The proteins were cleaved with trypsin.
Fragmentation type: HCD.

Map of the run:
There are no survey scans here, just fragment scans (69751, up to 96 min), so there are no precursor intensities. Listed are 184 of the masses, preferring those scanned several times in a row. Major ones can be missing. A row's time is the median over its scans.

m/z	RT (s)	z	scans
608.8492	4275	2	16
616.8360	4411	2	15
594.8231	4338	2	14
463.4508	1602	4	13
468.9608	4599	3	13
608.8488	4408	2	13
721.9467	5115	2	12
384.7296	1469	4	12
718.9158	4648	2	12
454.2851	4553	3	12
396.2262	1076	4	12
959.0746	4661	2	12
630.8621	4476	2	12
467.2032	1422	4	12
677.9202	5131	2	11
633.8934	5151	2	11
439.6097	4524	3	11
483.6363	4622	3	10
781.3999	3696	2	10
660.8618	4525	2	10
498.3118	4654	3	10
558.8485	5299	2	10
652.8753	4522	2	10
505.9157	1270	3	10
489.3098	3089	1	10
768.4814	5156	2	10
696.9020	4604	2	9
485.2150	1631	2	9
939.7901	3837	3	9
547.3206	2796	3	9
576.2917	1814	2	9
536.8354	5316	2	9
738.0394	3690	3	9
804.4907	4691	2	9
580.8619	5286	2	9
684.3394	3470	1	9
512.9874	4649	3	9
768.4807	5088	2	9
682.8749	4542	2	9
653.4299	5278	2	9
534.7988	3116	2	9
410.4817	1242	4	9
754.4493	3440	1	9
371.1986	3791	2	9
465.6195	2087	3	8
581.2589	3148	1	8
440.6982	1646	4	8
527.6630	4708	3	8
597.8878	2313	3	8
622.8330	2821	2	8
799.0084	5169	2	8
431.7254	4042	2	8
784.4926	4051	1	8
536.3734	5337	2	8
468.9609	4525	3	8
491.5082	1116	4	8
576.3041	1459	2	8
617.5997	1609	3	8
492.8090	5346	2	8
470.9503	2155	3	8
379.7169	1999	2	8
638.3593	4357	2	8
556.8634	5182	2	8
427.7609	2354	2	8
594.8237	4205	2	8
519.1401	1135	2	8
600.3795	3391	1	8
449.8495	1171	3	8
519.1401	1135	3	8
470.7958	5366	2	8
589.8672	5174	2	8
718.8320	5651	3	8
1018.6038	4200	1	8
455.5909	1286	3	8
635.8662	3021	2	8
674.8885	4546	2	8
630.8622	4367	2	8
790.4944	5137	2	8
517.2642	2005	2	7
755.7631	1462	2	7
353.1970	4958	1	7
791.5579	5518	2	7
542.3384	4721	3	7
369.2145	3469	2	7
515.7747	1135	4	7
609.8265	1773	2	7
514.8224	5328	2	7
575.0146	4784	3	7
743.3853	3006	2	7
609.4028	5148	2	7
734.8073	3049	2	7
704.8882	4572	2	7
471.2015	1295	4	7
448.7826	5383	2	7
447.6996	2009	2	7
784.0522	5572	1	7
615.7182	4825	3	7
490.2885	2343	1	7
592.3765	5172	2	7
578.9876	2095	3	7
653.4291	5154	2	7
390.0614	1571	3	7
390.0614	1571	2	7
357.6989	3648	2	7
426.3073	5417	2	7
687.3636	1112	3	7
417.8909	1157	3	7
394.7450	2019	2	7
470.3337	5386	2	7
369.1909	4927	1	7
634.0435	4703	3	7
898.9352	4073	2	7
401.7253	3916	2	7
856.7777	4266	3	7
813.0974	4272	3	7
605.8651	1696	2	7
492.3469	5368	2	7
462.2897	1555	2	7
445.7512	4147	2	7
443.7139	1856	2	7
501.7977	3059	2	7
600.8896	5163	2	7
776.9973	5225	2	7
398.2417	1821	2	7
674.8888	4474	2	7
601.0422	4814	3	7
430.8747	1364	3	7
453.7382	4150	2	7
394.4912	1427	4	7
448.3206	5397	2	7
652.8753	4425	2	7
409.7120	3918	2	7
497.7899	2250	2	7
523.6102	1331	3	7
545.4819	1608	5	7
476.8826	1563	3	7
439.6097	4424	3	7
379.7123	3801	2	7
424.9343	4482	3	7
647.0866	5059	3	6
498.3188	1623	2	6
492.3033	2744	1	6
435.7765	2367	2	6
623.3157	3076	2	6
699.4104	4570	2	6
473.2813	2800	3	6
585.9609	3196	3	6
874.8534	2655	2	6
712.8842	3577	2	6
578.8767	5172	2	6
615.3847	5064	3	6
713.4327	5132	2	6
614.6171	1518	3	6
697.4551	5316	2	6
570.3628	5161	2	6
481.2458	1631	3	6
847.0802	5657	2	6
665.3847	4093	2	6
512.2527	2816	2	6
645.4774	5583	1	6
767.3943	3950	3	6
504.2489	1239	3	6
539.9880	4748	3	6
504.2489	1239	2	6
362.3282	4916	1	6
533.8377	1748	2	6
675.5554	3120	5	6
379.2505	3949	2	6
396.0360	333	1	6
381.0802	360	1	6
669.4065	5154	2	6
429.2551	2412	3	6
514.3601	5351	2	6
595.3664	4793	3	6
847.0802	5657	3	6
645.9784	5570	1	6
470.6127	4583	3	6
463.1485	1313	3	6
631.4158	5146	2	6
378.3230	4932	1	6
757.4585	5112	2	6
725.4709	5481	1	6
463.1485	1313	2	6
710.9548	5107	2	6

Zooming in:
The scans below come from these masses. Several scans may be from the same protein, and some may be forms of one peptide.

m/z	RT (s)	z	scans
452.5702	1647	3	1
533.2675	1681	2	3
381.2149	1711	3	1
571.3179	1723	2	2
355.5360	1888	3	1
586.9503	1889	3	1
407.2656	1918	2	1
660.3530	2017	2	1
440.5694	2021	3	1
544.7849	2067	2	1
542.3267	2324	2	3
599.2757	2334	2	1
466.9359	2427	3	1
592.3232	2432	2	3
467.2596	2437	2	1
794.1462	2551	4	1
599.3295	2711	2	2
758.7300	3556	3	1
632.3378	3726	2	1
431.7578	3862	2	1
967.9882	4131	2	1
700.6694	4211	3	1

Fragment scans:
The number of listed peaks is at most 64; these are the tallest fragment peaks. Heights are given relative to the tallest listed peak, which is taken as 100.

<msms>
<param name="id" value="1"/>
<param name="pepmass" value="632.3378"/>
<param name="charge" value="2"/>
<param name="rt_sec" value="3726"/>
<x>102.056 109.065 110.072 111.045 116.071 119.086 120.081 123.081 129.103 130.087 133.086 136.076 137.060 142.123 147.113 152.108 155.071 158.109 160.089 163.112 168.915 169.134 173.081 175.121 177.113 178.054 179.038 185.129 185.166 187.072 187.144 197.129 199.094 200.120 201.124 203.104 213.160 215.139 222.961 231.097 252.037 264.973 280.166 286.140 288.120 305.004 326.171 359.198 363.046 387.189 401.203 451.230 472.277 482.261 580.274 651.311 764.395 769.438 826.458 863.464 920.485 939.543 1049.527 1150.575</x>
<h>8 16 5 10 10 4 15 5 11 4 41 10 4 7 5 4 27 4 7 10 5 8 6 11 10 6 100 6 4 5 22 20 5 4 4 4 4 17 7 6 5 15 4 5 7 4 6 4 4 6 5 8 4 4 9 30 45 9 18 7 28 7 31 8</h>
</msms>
ID: LTEGVLAEFER
Estimated confidence: 0.99
Peak identities:
102.056 E immonium
120.081 F immonium
175.121 y1
187.144 a2
197.129 b2-H2O
215.139 b2
286.140 internal EGV
288.120 internal TEG
326.171 b3-H2O
387.189 internal TEGV
401.203 b4
451.230 y3
482.261 b5-H2O
580.274 y4
651.311 y5
764.395 y6
863.464 y7
920.485 y8
1049.527 y9
1150.575 y10

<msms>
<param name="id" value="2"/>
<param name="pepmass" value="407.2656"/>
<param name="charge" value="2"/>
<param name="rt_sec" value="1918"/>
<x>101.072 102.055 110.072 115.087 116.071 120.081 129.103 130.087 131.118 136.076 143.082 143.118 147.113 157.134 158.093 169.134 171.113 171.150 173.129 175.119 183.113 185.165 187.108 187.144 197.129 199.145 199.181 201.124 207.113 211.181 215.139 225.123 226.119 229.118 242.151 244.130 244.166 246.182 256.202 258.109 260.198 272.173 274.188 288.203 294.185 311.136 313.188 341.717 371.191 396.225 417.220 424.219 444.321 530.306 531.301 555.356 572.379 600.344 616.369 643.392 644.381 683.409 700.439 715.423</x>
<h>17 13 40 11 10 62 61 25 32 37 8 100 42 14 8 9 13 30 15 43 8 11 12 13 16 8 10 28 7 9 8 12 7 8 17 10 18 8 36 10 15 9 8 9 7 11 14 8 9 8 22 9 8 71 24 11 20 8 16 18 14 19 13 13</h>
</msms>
ID: LQQALIK
Estimated confidence: 0.98
Peak identities:
101.072 Q immonium
129.103 y1-H2O
130.087 y1-NH3
147.113 y1
225.123 b2-NH3
242.151 b2
260.198 y2
424.219 b4-NH3
444.321 y4
555.356 y5-NH3
572.379 y5
683.409 y6-NH3
700.439 y6

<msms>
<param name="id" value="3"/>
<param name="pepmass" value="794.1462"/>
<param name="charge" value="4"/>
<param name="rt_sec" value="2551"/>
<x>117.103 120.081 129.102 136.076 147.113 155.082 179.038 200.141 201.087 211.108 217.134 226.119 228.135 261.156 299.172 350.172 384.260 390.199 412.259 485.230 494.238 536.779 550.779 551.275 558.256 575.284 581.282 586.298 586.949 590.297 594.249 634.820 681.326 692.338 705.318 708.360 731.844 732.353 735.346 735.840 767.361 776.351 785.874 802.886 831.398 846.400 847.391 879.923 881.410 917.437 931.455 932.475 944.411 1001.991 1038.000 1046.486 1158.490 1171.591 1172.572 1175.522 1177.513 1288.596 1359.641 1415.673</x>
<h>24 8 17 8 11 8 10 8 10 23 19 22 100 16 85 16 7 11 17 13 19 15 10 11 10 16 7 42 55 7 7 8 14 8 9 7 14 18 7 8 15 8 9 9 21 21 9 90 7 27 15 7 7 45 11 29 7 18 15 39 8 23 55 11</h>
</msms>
ID: VETHNHPTAIAPFPGAATGSGGEIRDEGATGR
Estimated confidence: 0.90
Peak identities:
120.081 F immonium
211.108 b2-H2O
226.119 internal PGA
485.230 b9-H2O 2+
494.238 b9 2+
550.779 b10 2+
586.298 b11 2+
586.949 y19 3+
590.297 y6
634.820 b12 2+
681.326 y14 2+
705.318 y7
708.360 b13 2+
731.844 y15 2+
767.361 y16 2+
802.886 y17 2+
831.398 y18 2+
879.923 y19 2+
1001.991 y21 2+
1171.591 b11
Probable co-eluting peptide: VQALEEANNDLENK, 2+, precursor 793.89. Ions: y1 147.113, b2 228.135, y2 261.156, b3 299.172, y3 390.199, b4 412.259, y6 732.353, y7 846.400, y8 917.437, y10 1175.522, y12 1359.641

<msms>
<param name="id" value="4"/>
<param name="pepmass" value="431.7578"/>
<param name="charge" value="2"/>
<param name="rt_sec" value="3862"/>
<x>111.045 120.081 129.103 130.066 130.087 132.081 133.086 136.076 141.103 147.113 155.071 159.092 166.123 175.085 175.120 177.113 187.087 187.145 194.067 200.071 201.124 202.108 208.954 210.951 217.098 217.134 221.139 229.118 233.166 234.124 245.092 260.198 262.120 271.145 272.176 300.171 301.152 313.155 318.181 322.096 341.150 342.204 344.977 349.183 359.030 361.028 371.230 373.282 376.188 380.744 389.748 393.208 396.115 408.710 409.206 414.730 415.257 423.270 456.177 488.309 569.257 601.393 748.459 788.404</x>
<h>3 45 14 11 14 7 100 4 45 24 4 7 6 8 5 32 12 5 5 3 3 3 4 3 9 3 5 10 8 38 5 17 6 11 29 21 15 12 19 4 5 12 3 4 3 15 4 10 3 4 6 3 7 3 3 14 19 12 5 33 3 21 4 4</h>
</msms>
ID: NFIDILK
Estimated confidence: 0.99
Peak identities:
120.081 F immonium
129.103 y1-H2O
130.087 y1-NH3
147.113 y1
234.124 a2
245.092 b2-NH3
260.198 y2
262.120 b2
342.204 internal IDI
373.282 y3
376.188 internal FID
488.309 y4
601.393 y5
748.459 y6

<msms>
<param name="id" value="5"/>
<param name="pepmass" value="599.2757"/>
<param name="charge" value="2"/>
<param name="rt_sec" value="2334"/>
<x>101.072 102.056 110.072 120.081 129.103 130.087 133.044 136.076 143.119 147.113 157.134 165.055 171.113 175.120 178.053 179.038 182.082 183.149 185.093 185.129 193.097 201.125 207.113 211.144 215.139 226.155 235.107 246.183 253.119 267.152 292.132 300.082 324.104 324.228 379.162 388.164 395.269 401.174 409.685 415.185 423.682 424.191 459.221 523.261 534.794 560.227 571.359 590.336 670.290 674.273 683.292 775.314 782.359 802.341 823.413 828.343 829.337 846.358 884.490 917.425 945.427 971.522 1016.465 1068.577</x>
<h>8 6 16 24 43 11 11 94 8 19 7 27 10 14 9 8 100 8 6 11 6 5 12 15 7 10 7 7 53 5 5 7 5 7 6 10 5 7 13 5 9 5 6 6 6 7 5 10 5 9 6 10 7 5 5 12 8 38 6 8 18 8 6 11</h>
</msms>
ID: YC(cam)VHNTAVAY
Estimated confidence: 0.99
Peak identities:
110.072 H immonium
133.044 C(cam) immonium
136.076 Y immonium
143.119 internal AV-CO
171.113 internal AV
182.082 y1
235.107 y2-H2O
253.119 y2
324.104 b2
379.162 b6-H2O 2+
388.164 b6 2+
423.682 b7 2+
424.191 internal HNTA
560.227 b4
674.273 b5
775.314 b6
828.343 b7-H2O
829.337 b7-NH3
846.358 b7
917.425 a8
945.427 b8
1016.465 b9

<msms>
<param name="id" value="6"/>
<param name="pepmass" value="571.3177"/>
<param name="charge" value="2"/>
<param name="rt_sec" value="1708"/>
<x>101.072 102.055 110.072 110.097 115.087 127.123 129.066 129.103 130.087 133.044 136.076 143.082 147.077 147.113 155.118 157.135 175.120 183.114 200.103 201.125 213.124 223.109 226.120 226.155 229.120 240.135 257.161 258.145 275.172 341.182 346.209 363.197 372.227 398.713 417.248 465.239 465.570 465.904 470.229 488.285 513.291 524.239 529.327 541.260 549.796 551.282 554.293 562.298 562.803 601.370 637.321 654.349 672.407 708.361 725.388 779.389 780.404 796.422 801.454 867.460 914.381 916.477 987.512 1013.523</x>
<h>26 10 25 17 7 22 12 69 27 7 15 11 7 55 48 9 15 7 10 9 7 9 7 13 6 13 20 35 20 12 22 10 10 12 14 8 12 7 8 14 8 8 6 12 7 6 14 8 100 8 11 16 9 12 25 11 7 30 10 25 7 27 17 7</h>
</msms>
ID: (+26)-KADEALAAAQK
Estimated confidence: 0.90
Peak identities:
101.072 Q immonium
102.055 E immonium
115.087 internal AA-CO
127.123 a1
129.103 y1-H2O
130.087 y1-NH3
143.082 internal AA
147.113 y1
155.118 b1
200.103 internal AQ
226.155 b2
257.161 y2-H2O
258.145 y2-NH3
275.172 y2
341.182 b3
346.209 y3
363.197 b7 2+
398.713 b8 2+
417.248 y4
470.229 b4
488.285 y5
524.239 b5-NH3
541.260 b5
562.803 parent-NH3 2+
601.370 y6
637.321 b6-NH3
654.349 b6
672.407 y7
708.361 b7-NH3
725.388 b7
779.389 b8-NH3
796.422 b8
801.454 y8
867.460 b9
916.477 y9
987.512 y10

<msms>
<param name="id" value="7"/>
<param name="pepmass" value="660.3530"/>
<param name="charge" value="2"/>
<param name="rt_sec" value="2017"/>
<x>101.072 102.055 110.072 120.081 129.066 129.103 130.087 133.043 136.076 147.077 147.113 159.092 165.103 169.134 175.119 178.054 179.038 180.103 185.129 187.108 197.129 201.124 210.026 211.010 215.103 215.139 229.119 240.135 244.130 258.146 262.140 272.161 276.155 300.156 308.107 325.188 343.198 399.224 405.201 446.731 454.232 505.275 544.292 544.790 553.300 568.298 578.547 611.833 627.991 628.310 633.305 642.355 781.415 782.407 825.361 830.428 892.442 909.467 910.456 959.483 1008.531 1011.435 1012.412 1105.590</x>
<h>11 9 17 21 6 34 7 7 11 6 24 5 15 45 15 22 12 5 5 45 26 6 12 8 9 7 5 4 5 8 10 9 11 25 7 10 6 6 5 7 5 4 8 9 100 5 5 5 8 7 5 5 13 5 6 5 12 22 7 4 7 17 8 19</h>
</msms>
ID: DVPVQTFKEEK
Estimated confidence: 0.99
Peak identities:
101.072 Q immonium
102.055 E immonium
120.081 F immonium
129.103 y1-H2O
130.087 y1-NH3
147.113 y1
169.134 internal VP-CO
187.108 a2
197.129 internal VP
215.103 b2
258.146 y2-H2O
276.155 y2
325.188 internal PVQ
405.201 y3
505.275 internal QTFK
544.292 y9-H2O 2+
544.790 y9-NH3 2+
553.300 y9 2+
781.415 y6
892.442 y7-NH3
909.467 y7
1008.531 y8
1105.590 y9

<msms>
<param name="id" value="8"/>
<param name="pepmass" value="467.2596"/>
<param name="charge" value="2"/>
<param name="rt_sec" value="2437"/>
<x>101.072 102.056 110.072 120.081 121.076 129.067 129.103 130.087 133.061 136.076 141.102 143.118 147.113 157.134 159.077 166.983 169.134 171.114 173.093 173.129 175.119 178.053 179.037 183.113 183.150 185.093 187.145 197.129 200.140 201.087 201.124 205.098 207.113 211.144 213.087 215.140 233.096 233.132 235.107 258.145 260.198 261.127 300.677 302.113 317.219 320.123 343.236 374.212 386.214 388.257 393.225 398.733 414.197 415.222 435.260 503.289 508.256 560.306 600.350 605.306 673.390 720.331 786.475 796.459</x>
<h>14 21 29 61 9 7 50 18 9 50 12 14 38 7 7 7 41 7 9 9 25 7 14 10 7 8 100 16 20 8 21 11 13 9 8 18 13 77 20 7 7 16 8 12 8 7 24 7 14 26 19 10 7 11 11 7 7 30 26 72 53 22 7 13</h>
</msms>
ID: M(ox)ILGDAGLK
Estimated confidence: 0.99
Peak identities:
129.103 y1-H2O
130.087 y1-NH3
147.113 y1
197.129 b2-CH4SO
233.132 a2
260.198 y2
261.127 b2
317.219 y3
374.212 b3
388.257 y4
435.260 parent-CH4SO 2+
503.289 y5
560.306 y6
673.390 y7
786.475 y8

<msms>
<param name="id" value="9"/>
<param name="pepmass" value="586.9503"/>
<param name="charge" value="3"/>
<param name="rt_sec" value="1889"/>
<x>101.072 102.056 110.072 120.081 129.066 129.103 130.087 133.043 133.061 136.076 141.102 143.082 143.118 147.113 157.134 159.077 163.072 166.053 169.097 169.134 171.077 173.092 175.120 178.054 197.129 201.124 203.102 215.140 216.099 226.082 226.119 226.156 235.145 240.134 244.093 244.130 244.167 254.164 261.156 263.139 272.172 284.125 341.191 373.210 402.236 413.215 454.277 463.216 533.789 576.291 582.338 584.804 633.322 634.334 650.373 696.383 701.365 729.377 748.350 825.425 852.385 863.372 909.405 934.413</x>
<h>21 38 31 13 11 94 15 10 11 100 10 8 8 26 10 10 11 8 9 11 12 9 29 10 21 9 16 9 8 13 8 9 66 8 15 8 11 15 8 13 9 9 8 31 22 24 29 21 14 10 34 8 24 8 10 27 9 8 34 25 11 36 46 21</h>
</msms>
ID: RPSIQNEADN(deam)GLSNDK
Estimated confidence: 0.99
Peak identities:
101.072 Q immonium
102.056 E immonium
129.103 y1-H2O
130.087 y1-NH3
147.113 y1
244.130 y2-H2O
254.164 b2
341.191 b3
413.215 b7 2+
454.277 b4
463.216 y4
582.338 b5
633.322 y6
696.383 b6
748.350 y7
825.425 b7
863.372 y8
934.413 y9

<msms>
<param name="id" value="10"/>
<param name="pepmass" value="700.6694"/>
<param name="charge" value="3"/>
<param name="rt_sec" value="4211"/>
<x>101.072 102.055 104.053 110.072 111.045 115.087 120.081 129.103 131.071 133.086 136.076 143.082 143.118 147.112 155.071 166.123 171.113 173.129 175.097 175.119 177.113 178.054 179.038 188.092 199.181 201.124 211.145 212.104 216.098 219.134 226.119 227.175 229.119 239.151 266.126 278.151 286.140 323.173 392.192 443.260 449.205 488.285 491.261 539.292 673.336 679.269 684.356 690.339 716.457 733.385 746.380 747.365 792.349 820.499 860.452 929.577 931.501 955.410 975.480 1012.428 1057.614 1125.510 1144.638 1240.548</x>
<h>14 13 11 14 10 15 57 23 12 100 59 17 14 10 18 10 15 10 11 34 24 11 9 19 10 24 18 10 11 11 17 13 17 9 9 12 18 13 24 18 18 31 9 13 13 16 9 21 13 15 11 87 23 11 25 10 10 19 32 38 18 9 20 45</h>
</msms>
ID: not identified

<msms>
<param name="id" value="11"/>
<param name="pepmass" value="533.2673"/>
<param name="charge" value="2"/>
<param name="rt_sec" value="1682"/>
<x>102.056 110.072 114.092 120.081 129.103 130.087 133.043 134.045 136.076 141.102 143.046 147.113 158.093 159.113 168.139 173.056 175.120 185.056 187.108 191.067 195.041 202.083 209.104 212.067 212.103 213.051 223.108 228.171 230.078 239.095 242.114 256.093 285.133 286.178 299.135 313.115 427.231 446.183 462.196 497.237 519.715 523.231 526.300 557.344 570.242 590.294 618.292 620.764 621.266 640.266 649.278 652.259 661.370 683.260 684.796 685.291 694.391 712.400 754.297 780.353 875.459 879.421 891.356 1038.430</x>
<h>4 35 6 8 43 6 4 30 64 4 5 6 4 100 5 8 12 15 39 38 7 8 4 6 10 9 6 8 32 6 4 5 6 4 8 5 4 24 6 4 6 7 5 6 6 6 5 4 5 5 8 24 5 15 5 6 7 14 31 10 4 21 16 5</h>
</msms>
ID: SVVKPNSYGD
Estimated confidence: 0.99
Peak identities:
134.045 y1
136.076 Y immonium
159.113 a2
173.056 y2-H2O
187.108 b2
191.067 y2
202.083 internal NS
212.103 internal PN
228.171 internal VK
286.178 b3
299.135 internal PNS
427.231 internal KPNS
462.196 internal PNSY
652.259 y6
694.391 b7-H2O
712.400 b7
780.353 y7
875.459 b8
879.421 y8

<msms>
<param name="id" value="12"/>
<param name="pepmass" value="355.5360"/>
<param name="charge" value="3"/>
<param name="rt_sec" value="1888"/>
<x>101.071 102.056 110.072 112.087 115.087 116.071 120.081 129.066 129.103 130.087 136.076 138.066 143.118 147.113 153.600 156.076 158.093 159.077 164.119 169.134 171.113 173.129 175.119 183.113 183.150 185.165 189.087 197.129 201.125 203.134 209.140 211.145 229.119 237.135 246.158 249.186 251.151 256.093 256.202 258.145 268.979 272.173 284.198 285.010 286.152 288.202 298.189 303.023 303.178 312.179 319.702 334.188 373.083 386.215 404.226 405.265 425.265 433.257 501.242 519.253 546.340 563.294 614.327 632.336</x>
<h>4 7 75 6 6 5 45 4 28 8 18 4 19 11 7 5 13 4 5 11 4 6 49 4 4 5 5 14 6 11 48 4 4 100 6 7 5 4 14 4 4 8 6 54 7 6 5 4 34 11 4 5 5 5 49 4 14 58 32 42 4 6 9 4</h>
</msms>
ID: HVPVLDTGAR
Estimated confidence: 0.99
Peak identities:
101.071 internal GA-CO
110.072 H immonium
112.087 R-NH3 immonium
129.066 internal GA
158.093 y1-NH3
159.077 internal TG
169.134 internal VP-CO
175.119 y1
197.129 internal VP
201.125 internal LD-CO
209.140 a2
229.119 internal LD
237.135 b2
246.158 y2
286.152 y3-NH3
303.178 y3
334.188 b3
386.215 y4-H2O
404.226 y4
405.265 a4
433.257 b4
501.242 y5-H2O
519.253 y5
546.340 b5
614.327 y6-H2O
632.336 y6

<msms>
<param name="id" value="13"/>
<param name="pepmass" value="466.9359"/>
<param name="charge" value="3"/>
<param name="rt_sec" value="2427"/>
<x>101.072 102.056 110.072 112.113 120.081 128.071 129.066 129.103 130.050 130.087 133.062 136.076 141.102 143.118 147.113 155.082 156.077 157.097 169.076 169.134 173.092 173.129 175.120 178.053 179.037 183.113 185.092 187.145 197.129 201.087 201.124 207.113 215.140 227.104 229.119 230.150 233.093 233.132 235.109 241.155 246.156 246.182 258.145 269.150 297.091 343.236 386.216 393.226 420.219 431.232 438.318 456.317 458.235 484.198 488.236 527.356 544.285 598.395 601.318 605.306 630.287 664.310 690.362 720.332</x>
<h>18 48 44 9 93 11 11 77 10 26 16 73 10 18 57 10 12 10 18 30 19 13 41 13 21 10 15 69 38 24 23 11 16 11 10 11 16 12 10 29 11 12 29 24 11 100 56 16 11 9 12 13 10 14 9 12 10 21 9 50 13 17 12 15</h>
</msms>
ID: TKEELAEAAIPVK
Estimated confidence: 0.99
Peak identities:
102.056 E immonium
129.103 y1-H2O
130.087 y1-NH3
147.113 y1
230.150 b2
246.182 y2
343.236 y3
456.317 y4
488.236 b4
527.356 y5
598.395 y6
601.318 b5

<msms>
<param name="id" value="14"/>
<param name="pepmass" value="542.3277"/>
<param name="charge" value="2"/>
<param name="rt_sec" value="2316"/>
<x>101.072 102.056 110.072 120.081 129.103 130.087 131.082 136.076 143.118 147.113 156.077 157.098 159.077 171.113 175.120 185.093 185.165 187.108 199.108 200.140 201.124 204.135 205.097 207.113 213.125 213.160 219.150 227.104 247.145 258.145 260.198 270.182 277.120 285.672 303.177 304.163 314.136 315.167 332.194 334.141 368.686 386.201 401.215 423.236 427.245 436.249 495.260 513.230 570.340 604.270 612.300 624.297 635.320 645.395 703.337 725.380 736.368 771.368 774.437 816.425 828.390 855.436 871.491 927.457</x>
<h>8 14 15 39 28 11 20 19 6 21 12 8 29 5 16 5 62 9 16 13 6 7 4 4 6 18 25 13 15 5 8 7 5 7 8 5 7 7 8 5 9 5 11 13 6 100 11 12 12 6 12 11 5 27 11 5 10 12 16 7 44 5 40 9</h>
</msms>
ID: VIPESQAVLK
Estimated confidence: 0.99
Peak identities:
101.072 Q immonium
102.056 E immonium
129.103 y1-H2O
130.087 y1-NH3
147.113 y1
185.165 a2
213.160 b2
260.198 y2
314.136 internal PES
427.245 y8-H2O 2+
436.249 y8 2+
513.230 internal PESQA
612.300 internal PESQAV
645.395 y6
725.380 b7
774.437 y7
871.491 y8

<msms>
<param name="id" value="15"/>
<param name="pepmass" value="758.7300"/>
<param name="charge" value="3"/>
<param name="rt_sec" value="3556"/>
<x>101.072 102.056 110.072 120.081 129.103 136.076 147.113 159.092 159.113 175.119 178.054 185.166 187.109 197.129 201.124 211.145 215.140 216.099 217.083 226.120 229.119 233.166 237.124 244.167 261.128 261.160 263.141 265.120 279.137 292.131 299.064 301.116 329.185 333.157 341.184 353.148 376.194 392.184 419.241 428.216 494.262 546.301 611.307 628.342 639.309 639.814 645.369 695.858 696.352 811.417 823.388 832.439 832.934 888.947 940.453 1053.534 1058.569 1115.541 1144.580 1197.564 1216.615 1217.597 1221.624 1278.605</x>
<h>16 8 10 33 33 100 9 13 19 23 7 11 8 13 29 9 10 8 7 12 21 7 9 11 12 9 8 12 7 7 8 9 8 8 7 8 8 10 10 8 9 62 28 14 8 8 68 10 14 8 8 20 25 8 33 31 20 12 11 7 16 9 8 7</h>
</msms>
ID: LFVEHGQEIYN(deam)GQIVGLNSR
Estimated confidence: 0.85
Peak identities:
101.072 Q immonium
102.056 E immonium
110.072 H immonium
120.081 F immonium
136.076 Y immonium
175.119 y1
201.124 internal VE-CO
229.119 internal VE
233.166 a2
261.160 b2
301.116 internal N(deam)GQ
376.194 y3
392.184 internal IYN(deam)
428.216 internal GQEI
546.301 y5
628.342 y6-NH3
645.369 y6
811.417 b7
940.453 b8
1053.534 b9
1058.569 y10
1221.624 y11

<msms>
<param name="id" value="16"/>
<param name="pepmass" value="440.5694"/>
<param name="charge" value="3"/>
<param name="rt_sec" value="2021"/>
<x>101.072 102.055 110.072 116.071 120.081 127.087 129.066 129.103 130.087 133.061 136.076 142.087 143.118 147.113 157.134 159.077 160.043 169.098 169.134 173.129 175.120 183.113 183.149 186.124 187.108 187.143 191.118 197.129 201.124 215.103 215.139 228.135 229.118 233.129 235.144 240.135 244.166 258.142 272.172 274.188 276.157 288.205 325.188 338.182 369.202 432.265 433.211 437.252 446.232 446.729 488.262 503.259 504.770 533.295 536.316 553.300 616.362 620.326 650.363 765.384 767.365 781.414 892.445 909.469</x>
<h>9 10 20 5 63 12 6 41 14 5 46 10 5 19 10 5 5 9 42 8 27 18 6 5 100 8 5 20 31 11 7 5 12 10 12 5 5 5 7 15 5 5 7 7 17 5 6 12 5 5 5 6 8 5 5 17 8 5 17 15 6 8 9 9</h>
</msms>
Same neutral mass as scan 7, at another charge and at about the same time. Recurring here: that scan's b2, y1, y2, y6, y7 and y9 2+.
ID: DVPVQTFKEEK
Estimated confidence: 0.99
Peak identities:
101.072 Q immonium
102.055 E immonium
120.081 F immonium
129.103 y1-H2O
130.087 y1-NH3
147.113 y1
187.108 a2
215.103 b2
258.142 y2-H2O
276.157 y2
325.188 internal PVQ
369.202 y9 3+
446.232 y7-H2O 2+
446.729 y7-NH3 2+
504.770 y8 2+
533.295 y4
553.300 y9 2+
781.414 y6
892.445 y7-NH3
909.469 y7

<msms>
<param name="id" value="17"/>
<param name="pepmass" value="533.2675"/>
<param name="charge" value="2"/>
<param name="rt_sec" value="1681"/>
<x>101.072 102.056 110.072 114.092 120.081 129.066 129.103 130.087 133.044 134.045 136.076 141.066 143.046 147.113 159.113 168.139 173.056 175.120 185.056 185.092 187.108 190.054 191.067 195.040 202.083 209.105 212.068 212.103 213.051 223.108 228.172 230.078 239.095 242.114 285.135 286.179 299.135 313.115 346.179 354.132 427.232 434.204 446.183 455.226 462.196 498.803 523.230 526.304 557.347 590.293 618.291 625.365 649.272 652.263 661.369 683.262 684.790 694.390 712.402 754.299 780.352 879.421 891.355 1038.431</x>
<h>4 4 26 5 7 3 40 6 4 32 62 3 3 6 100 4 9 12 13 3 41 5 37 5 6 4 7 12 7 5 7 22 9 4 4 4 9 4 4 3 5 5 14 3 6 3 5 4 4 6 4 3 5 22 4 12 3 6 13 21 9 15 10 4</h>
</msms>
The same precursor as scan 11 and at about the same time. Shared peaks include scan 11's b2, b3, b7, y1, y2, y6, y7 and y8.
ID: SVVKPNSYGD
Estimated confidence: 0.99
Peak identities:
134.045 y1
136.076 Y immonium
159.113 a2
173.056 y2-H2O
187.108 b2
191.067 y2
202.083 internal NS
212.103 internal PN
228.172 internal VK
286.179 b3
299.135 internal PNS
354.132 y3
427.232 internal KPNS
462.196 internal PNSY
625.365 b6
652.263 y6
694.390 b7-H2O
712.402 b7
780.352 y7
879.421 y8

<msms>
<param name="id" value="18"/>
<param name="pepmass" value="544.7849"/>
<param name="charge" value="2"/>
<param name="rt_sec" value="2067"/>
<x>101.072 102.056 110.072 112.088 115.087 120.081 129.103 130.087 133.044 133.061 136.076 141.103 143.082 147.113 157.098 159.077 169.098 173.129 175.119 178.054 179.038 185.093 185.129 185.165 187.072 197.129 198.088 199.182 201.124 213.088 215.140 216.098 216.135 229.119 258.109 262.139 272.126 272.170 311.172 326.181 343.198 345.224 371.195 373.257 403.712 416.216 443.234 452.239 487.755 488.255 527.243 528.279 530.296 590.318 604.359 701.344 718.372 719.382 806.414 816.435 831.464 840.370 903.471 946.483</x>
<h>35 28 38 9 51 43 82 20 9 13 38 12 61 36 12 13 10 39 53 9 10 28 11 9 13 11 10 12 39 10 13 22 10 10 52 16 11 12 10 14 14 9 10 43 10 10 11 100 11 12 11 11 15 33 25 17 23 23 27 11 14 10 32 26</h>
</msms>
ID: AADLQSQLDK
Estimated confidence: 0.99
Peak identities:
101.072 Q immonium
115.087 a2
129.103 y1-H2O
130.087 y1-NH3
143.082 b2
147.113 y1
258.109 b3
262.139 y2
343.198 a4
371.195 b4
590.318 y5
701.344 y6-NH3
718.372 y6
831.464 y7
946.483 y8

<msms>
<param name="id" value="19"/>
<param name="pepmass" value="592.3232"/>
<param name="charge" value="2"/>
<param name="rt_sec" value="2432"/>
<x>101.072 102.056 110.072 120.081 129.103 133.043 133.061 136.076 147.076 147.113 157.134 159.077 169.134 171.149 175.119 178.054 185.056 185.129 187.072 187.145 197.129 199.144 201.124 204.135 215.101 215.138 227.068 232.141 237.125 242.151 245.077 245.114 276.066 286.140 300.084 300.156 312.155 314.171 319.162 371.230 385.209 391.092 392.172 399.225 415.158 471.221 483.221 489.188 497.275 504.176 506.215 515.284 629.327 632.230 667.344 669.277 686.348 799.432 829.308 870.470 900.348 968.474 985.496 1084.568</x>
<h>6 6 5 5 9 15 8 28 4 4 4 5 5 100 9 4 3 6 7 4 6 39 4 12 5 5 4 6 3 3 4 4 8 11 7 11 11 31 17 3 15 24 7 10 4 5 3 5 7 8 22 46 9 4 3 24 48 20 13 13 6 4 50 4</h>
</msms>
ID: VVDALGNPVDGK
Estimated confidence: 0.99
Peak identities:
129.103 y1-H2O
147.113 y1
157.134 internal AL-CO
159.077 internal DA-CO
169.134 internal PV-CO
171.149 a2
185.129 internal AL
187.072 internal DA
197.129 internal PV
199.144 b2
204.135 y2
215.101 internal VD
242.151 internal ALG
286.140 internal VDA
300.156 internal DAL
312.155 internal PVD
314.171 b3
319.162 y3
385.209 b4
399.225 internal VDAL
497.275 y5-H2O
515.284 y5
629.327 y6
686.348 y7
799.432 y8
870.470 y9
968.474 y10-NH3
985.496 y10
1084.568 y11
Probable co-eluting peptide: DC(cam)DLQEDAC(cam)YNC(cam)GR, 3+, precursor 592.55. Ions: y1 175.119, y2 232.141, b2 276.066, b3 391.092, y3 392.172, b4 504.176, y4 506.215, y5 669.277, y6 829.308, y7 900.348

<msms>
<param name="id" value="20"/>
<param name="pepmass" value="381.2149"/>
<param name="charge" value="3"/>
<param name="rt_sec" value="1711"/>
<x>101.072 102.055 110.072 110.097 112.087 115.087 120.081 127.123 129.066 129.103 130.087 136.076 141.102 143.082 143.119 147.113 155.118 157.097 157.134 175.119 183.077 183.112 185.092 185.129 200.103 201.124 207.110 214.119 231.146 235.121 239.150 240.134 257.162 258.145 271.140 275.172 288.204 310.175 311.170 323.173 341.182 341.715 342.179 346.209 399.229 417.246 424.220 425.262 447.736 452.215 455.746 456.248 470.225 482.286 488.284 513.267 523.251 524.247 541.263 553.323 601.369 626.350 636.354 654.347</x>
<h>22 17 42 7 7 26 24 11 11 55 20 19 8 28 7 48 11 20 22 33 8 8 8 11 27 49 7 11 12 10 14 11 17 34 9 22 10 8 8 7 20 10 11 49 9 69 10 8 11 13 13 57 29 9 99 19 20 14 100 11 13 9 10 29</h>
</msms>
Same neutral mass as scan 6, at another charge and at about the same time. Recurring here: that scan's b5, b6, y1, y2, y3, y4, y5 and y6.
ID: (+26)-KADEALAAAQK
Estimated confidence: 0.90
Peak identities:
101.072 Q immonium
102.055 E immonium
115.087 internal AA-CO
127.123 a1
129.103 y1-H2O
130.087 y1-NH3
143.082 internal AA
147.113 y1
155.118 b1
157.134 internal AL-CO
185.129 internal AL
200.103 internal AQ
214.119 internal AAA
257.162 y2-H2O
258.145 y2-NH3
271.140 internal AAQ
275.172 y2
323.173 b3-H2O
341.182 b3
342.179 internal AAAQ
346.209 y3
417.246 y4
452.215 b4-H2O
470.225 b4
488.284 y5
513.267 a5
523.251 b5-H2O
541.263 b5
601.369 y6
626.350 a6
654.347 b6

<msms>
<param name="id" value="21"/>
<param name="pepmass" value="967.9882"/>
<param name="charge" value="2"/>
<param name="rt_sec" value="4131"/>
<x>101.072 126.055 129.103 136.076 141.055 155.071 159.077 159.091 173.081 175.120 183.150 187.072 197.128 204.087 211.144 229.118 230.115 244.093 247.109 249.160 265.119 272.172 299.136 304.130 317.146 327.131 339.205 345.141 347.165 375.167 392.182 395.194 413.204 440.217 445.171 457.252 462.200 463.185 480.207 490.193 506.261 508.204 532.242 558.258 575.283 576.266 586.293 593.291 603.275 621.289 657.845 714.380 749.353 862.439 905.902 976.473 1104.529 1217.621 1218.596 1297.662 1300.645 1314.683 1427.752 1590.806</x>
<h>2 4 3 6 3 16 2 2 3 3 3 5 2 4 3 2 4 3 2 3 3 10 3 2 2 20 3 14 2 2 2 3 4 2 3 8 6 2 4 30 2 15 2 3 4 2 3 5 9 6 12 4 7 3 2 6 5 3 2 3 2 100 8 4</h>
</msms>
ID: DAGTYIPLQNLYEGQPR
Estimated confidence: 0.99
Peak identities:
101.072 Q immonium
136.076 Y immonium
159.077 a2
175.120 y1
183.150 internal IP-CO
187.072 b2
211.144 internal IP
230.115 internal AGT
244.093 b3
247.109 internal TY-H2O
265.119 internal TY
272.172 y2
317.146 a4
327.131 b4-H2O
339.205 internal PLQ
345.141 b4
440.217 y4-NH3
457.252 y4
480.207 a5
490.193 b5-H2O
508.204 b5
586.293 y5
593.291 a6
603.275 b6-H2O
621.289 b6
657.845 y11 2+
714.380 y12 2+
749.353 y6
862.439 y7
976.473 y8
1104.529 y9
1217.621 y10
1297.662 y11-NH3
1314.683 y11
1427.752 y12
1590.806 y13

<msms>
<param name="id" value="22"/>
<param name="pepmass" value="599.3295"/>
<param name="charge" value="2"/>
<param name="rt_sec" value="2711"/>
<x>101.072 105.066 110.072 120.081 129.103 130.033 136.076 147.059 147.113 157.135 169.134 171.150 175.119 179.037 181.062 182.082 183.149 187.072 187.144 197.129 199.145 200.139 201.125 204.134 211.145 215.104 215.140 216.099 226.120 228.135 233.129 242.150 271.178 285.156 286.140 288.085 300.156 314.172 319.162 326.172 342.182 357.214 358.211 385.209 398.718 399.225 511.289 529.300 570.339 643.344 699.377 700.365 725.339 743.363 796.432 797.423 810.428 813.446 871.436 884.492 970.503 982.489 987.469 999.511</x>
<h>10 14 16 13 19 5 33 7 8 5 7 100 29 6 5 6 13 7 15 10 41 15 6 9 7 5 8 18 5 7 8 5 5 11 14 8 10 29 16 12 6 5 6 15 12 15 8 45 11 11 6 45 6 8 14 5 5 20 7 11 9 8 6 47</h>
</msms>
ID: no peptide assigned

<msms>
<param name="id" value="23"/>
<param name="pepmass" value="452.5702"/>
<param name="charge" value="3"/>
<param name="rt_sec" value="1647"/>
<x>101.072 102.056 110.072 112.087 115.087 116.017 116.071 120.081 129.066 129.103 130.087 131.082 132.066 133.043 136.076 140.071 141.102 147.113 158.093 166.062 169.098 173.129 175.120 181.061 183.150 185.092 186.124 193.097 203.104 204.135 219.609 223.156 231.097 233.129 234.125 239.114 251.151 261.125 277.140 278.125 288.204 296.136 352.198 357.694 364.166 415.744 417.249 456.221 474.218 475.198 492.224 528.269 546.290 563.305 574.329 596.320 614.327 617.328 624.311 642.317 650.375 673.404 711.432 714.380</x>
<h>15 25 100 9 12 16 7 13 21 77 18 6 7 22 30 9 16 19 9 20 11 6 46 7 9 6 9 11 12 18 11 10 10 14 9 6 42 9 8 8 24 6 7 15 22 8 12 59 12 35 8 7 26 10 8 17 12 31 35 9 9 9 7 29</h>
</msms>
ID: ETSRPAPAEELR
Estimated confidence: 0.99
Peak identities:
102.056 a1
112.087 R-NH3 immonium
158.093 y1-NH3
175.120 y1
203.104 a2
231.097 b2
277.140 b5-H2O 2+
288.204 y2
357.694 y6 2+
417.249 y3
456.221 b4-H2O
546.290 y4
563.305 y10 2+
614.327 a6
617.328 y5
624.311 b6-H2O
642.317 b6
714.380 y6

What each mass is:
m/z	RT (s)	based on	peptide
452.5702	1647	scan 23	ETSRPAPAEELR
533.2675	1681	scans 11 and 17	SVVKPNSYGD
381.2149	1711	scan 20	(+26)-KADEALAAAQK
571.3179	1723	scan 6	(+26)-KADEALAAAQK
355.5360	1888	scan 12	HVPVLDTGAR
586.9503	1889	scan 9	RPSIQNEADN(deam)GLSNDK
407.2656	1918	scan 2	LQQALIK
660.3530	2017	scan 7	DVPVQTFKEEK
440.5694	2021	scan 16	DVPVQTFKEEK
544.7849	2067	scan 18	AADLQSQLDK
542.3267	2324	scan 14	VIPESQAVLK
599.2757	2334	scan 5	YC(cam)VHNTAVAY
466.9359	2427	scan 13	TKEELAEAAIPVK
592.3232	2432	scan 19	VVDALGNPVDGK
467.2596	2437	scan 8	M(ox)ILGDAGLK
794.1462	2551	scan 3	VETHNHPTAIAPFPGAATGSGGEIRDEGATGR
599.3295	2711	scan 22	unknown
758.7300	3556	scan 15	LFVEHGQEIYN(deam)GQIVGLNSR
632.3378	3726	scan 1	LTEGVLAEFER
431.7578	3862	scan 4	NFIDILK
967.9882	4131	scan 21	DAGTYIPLQNLYEGQPR
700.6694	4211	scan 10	unknown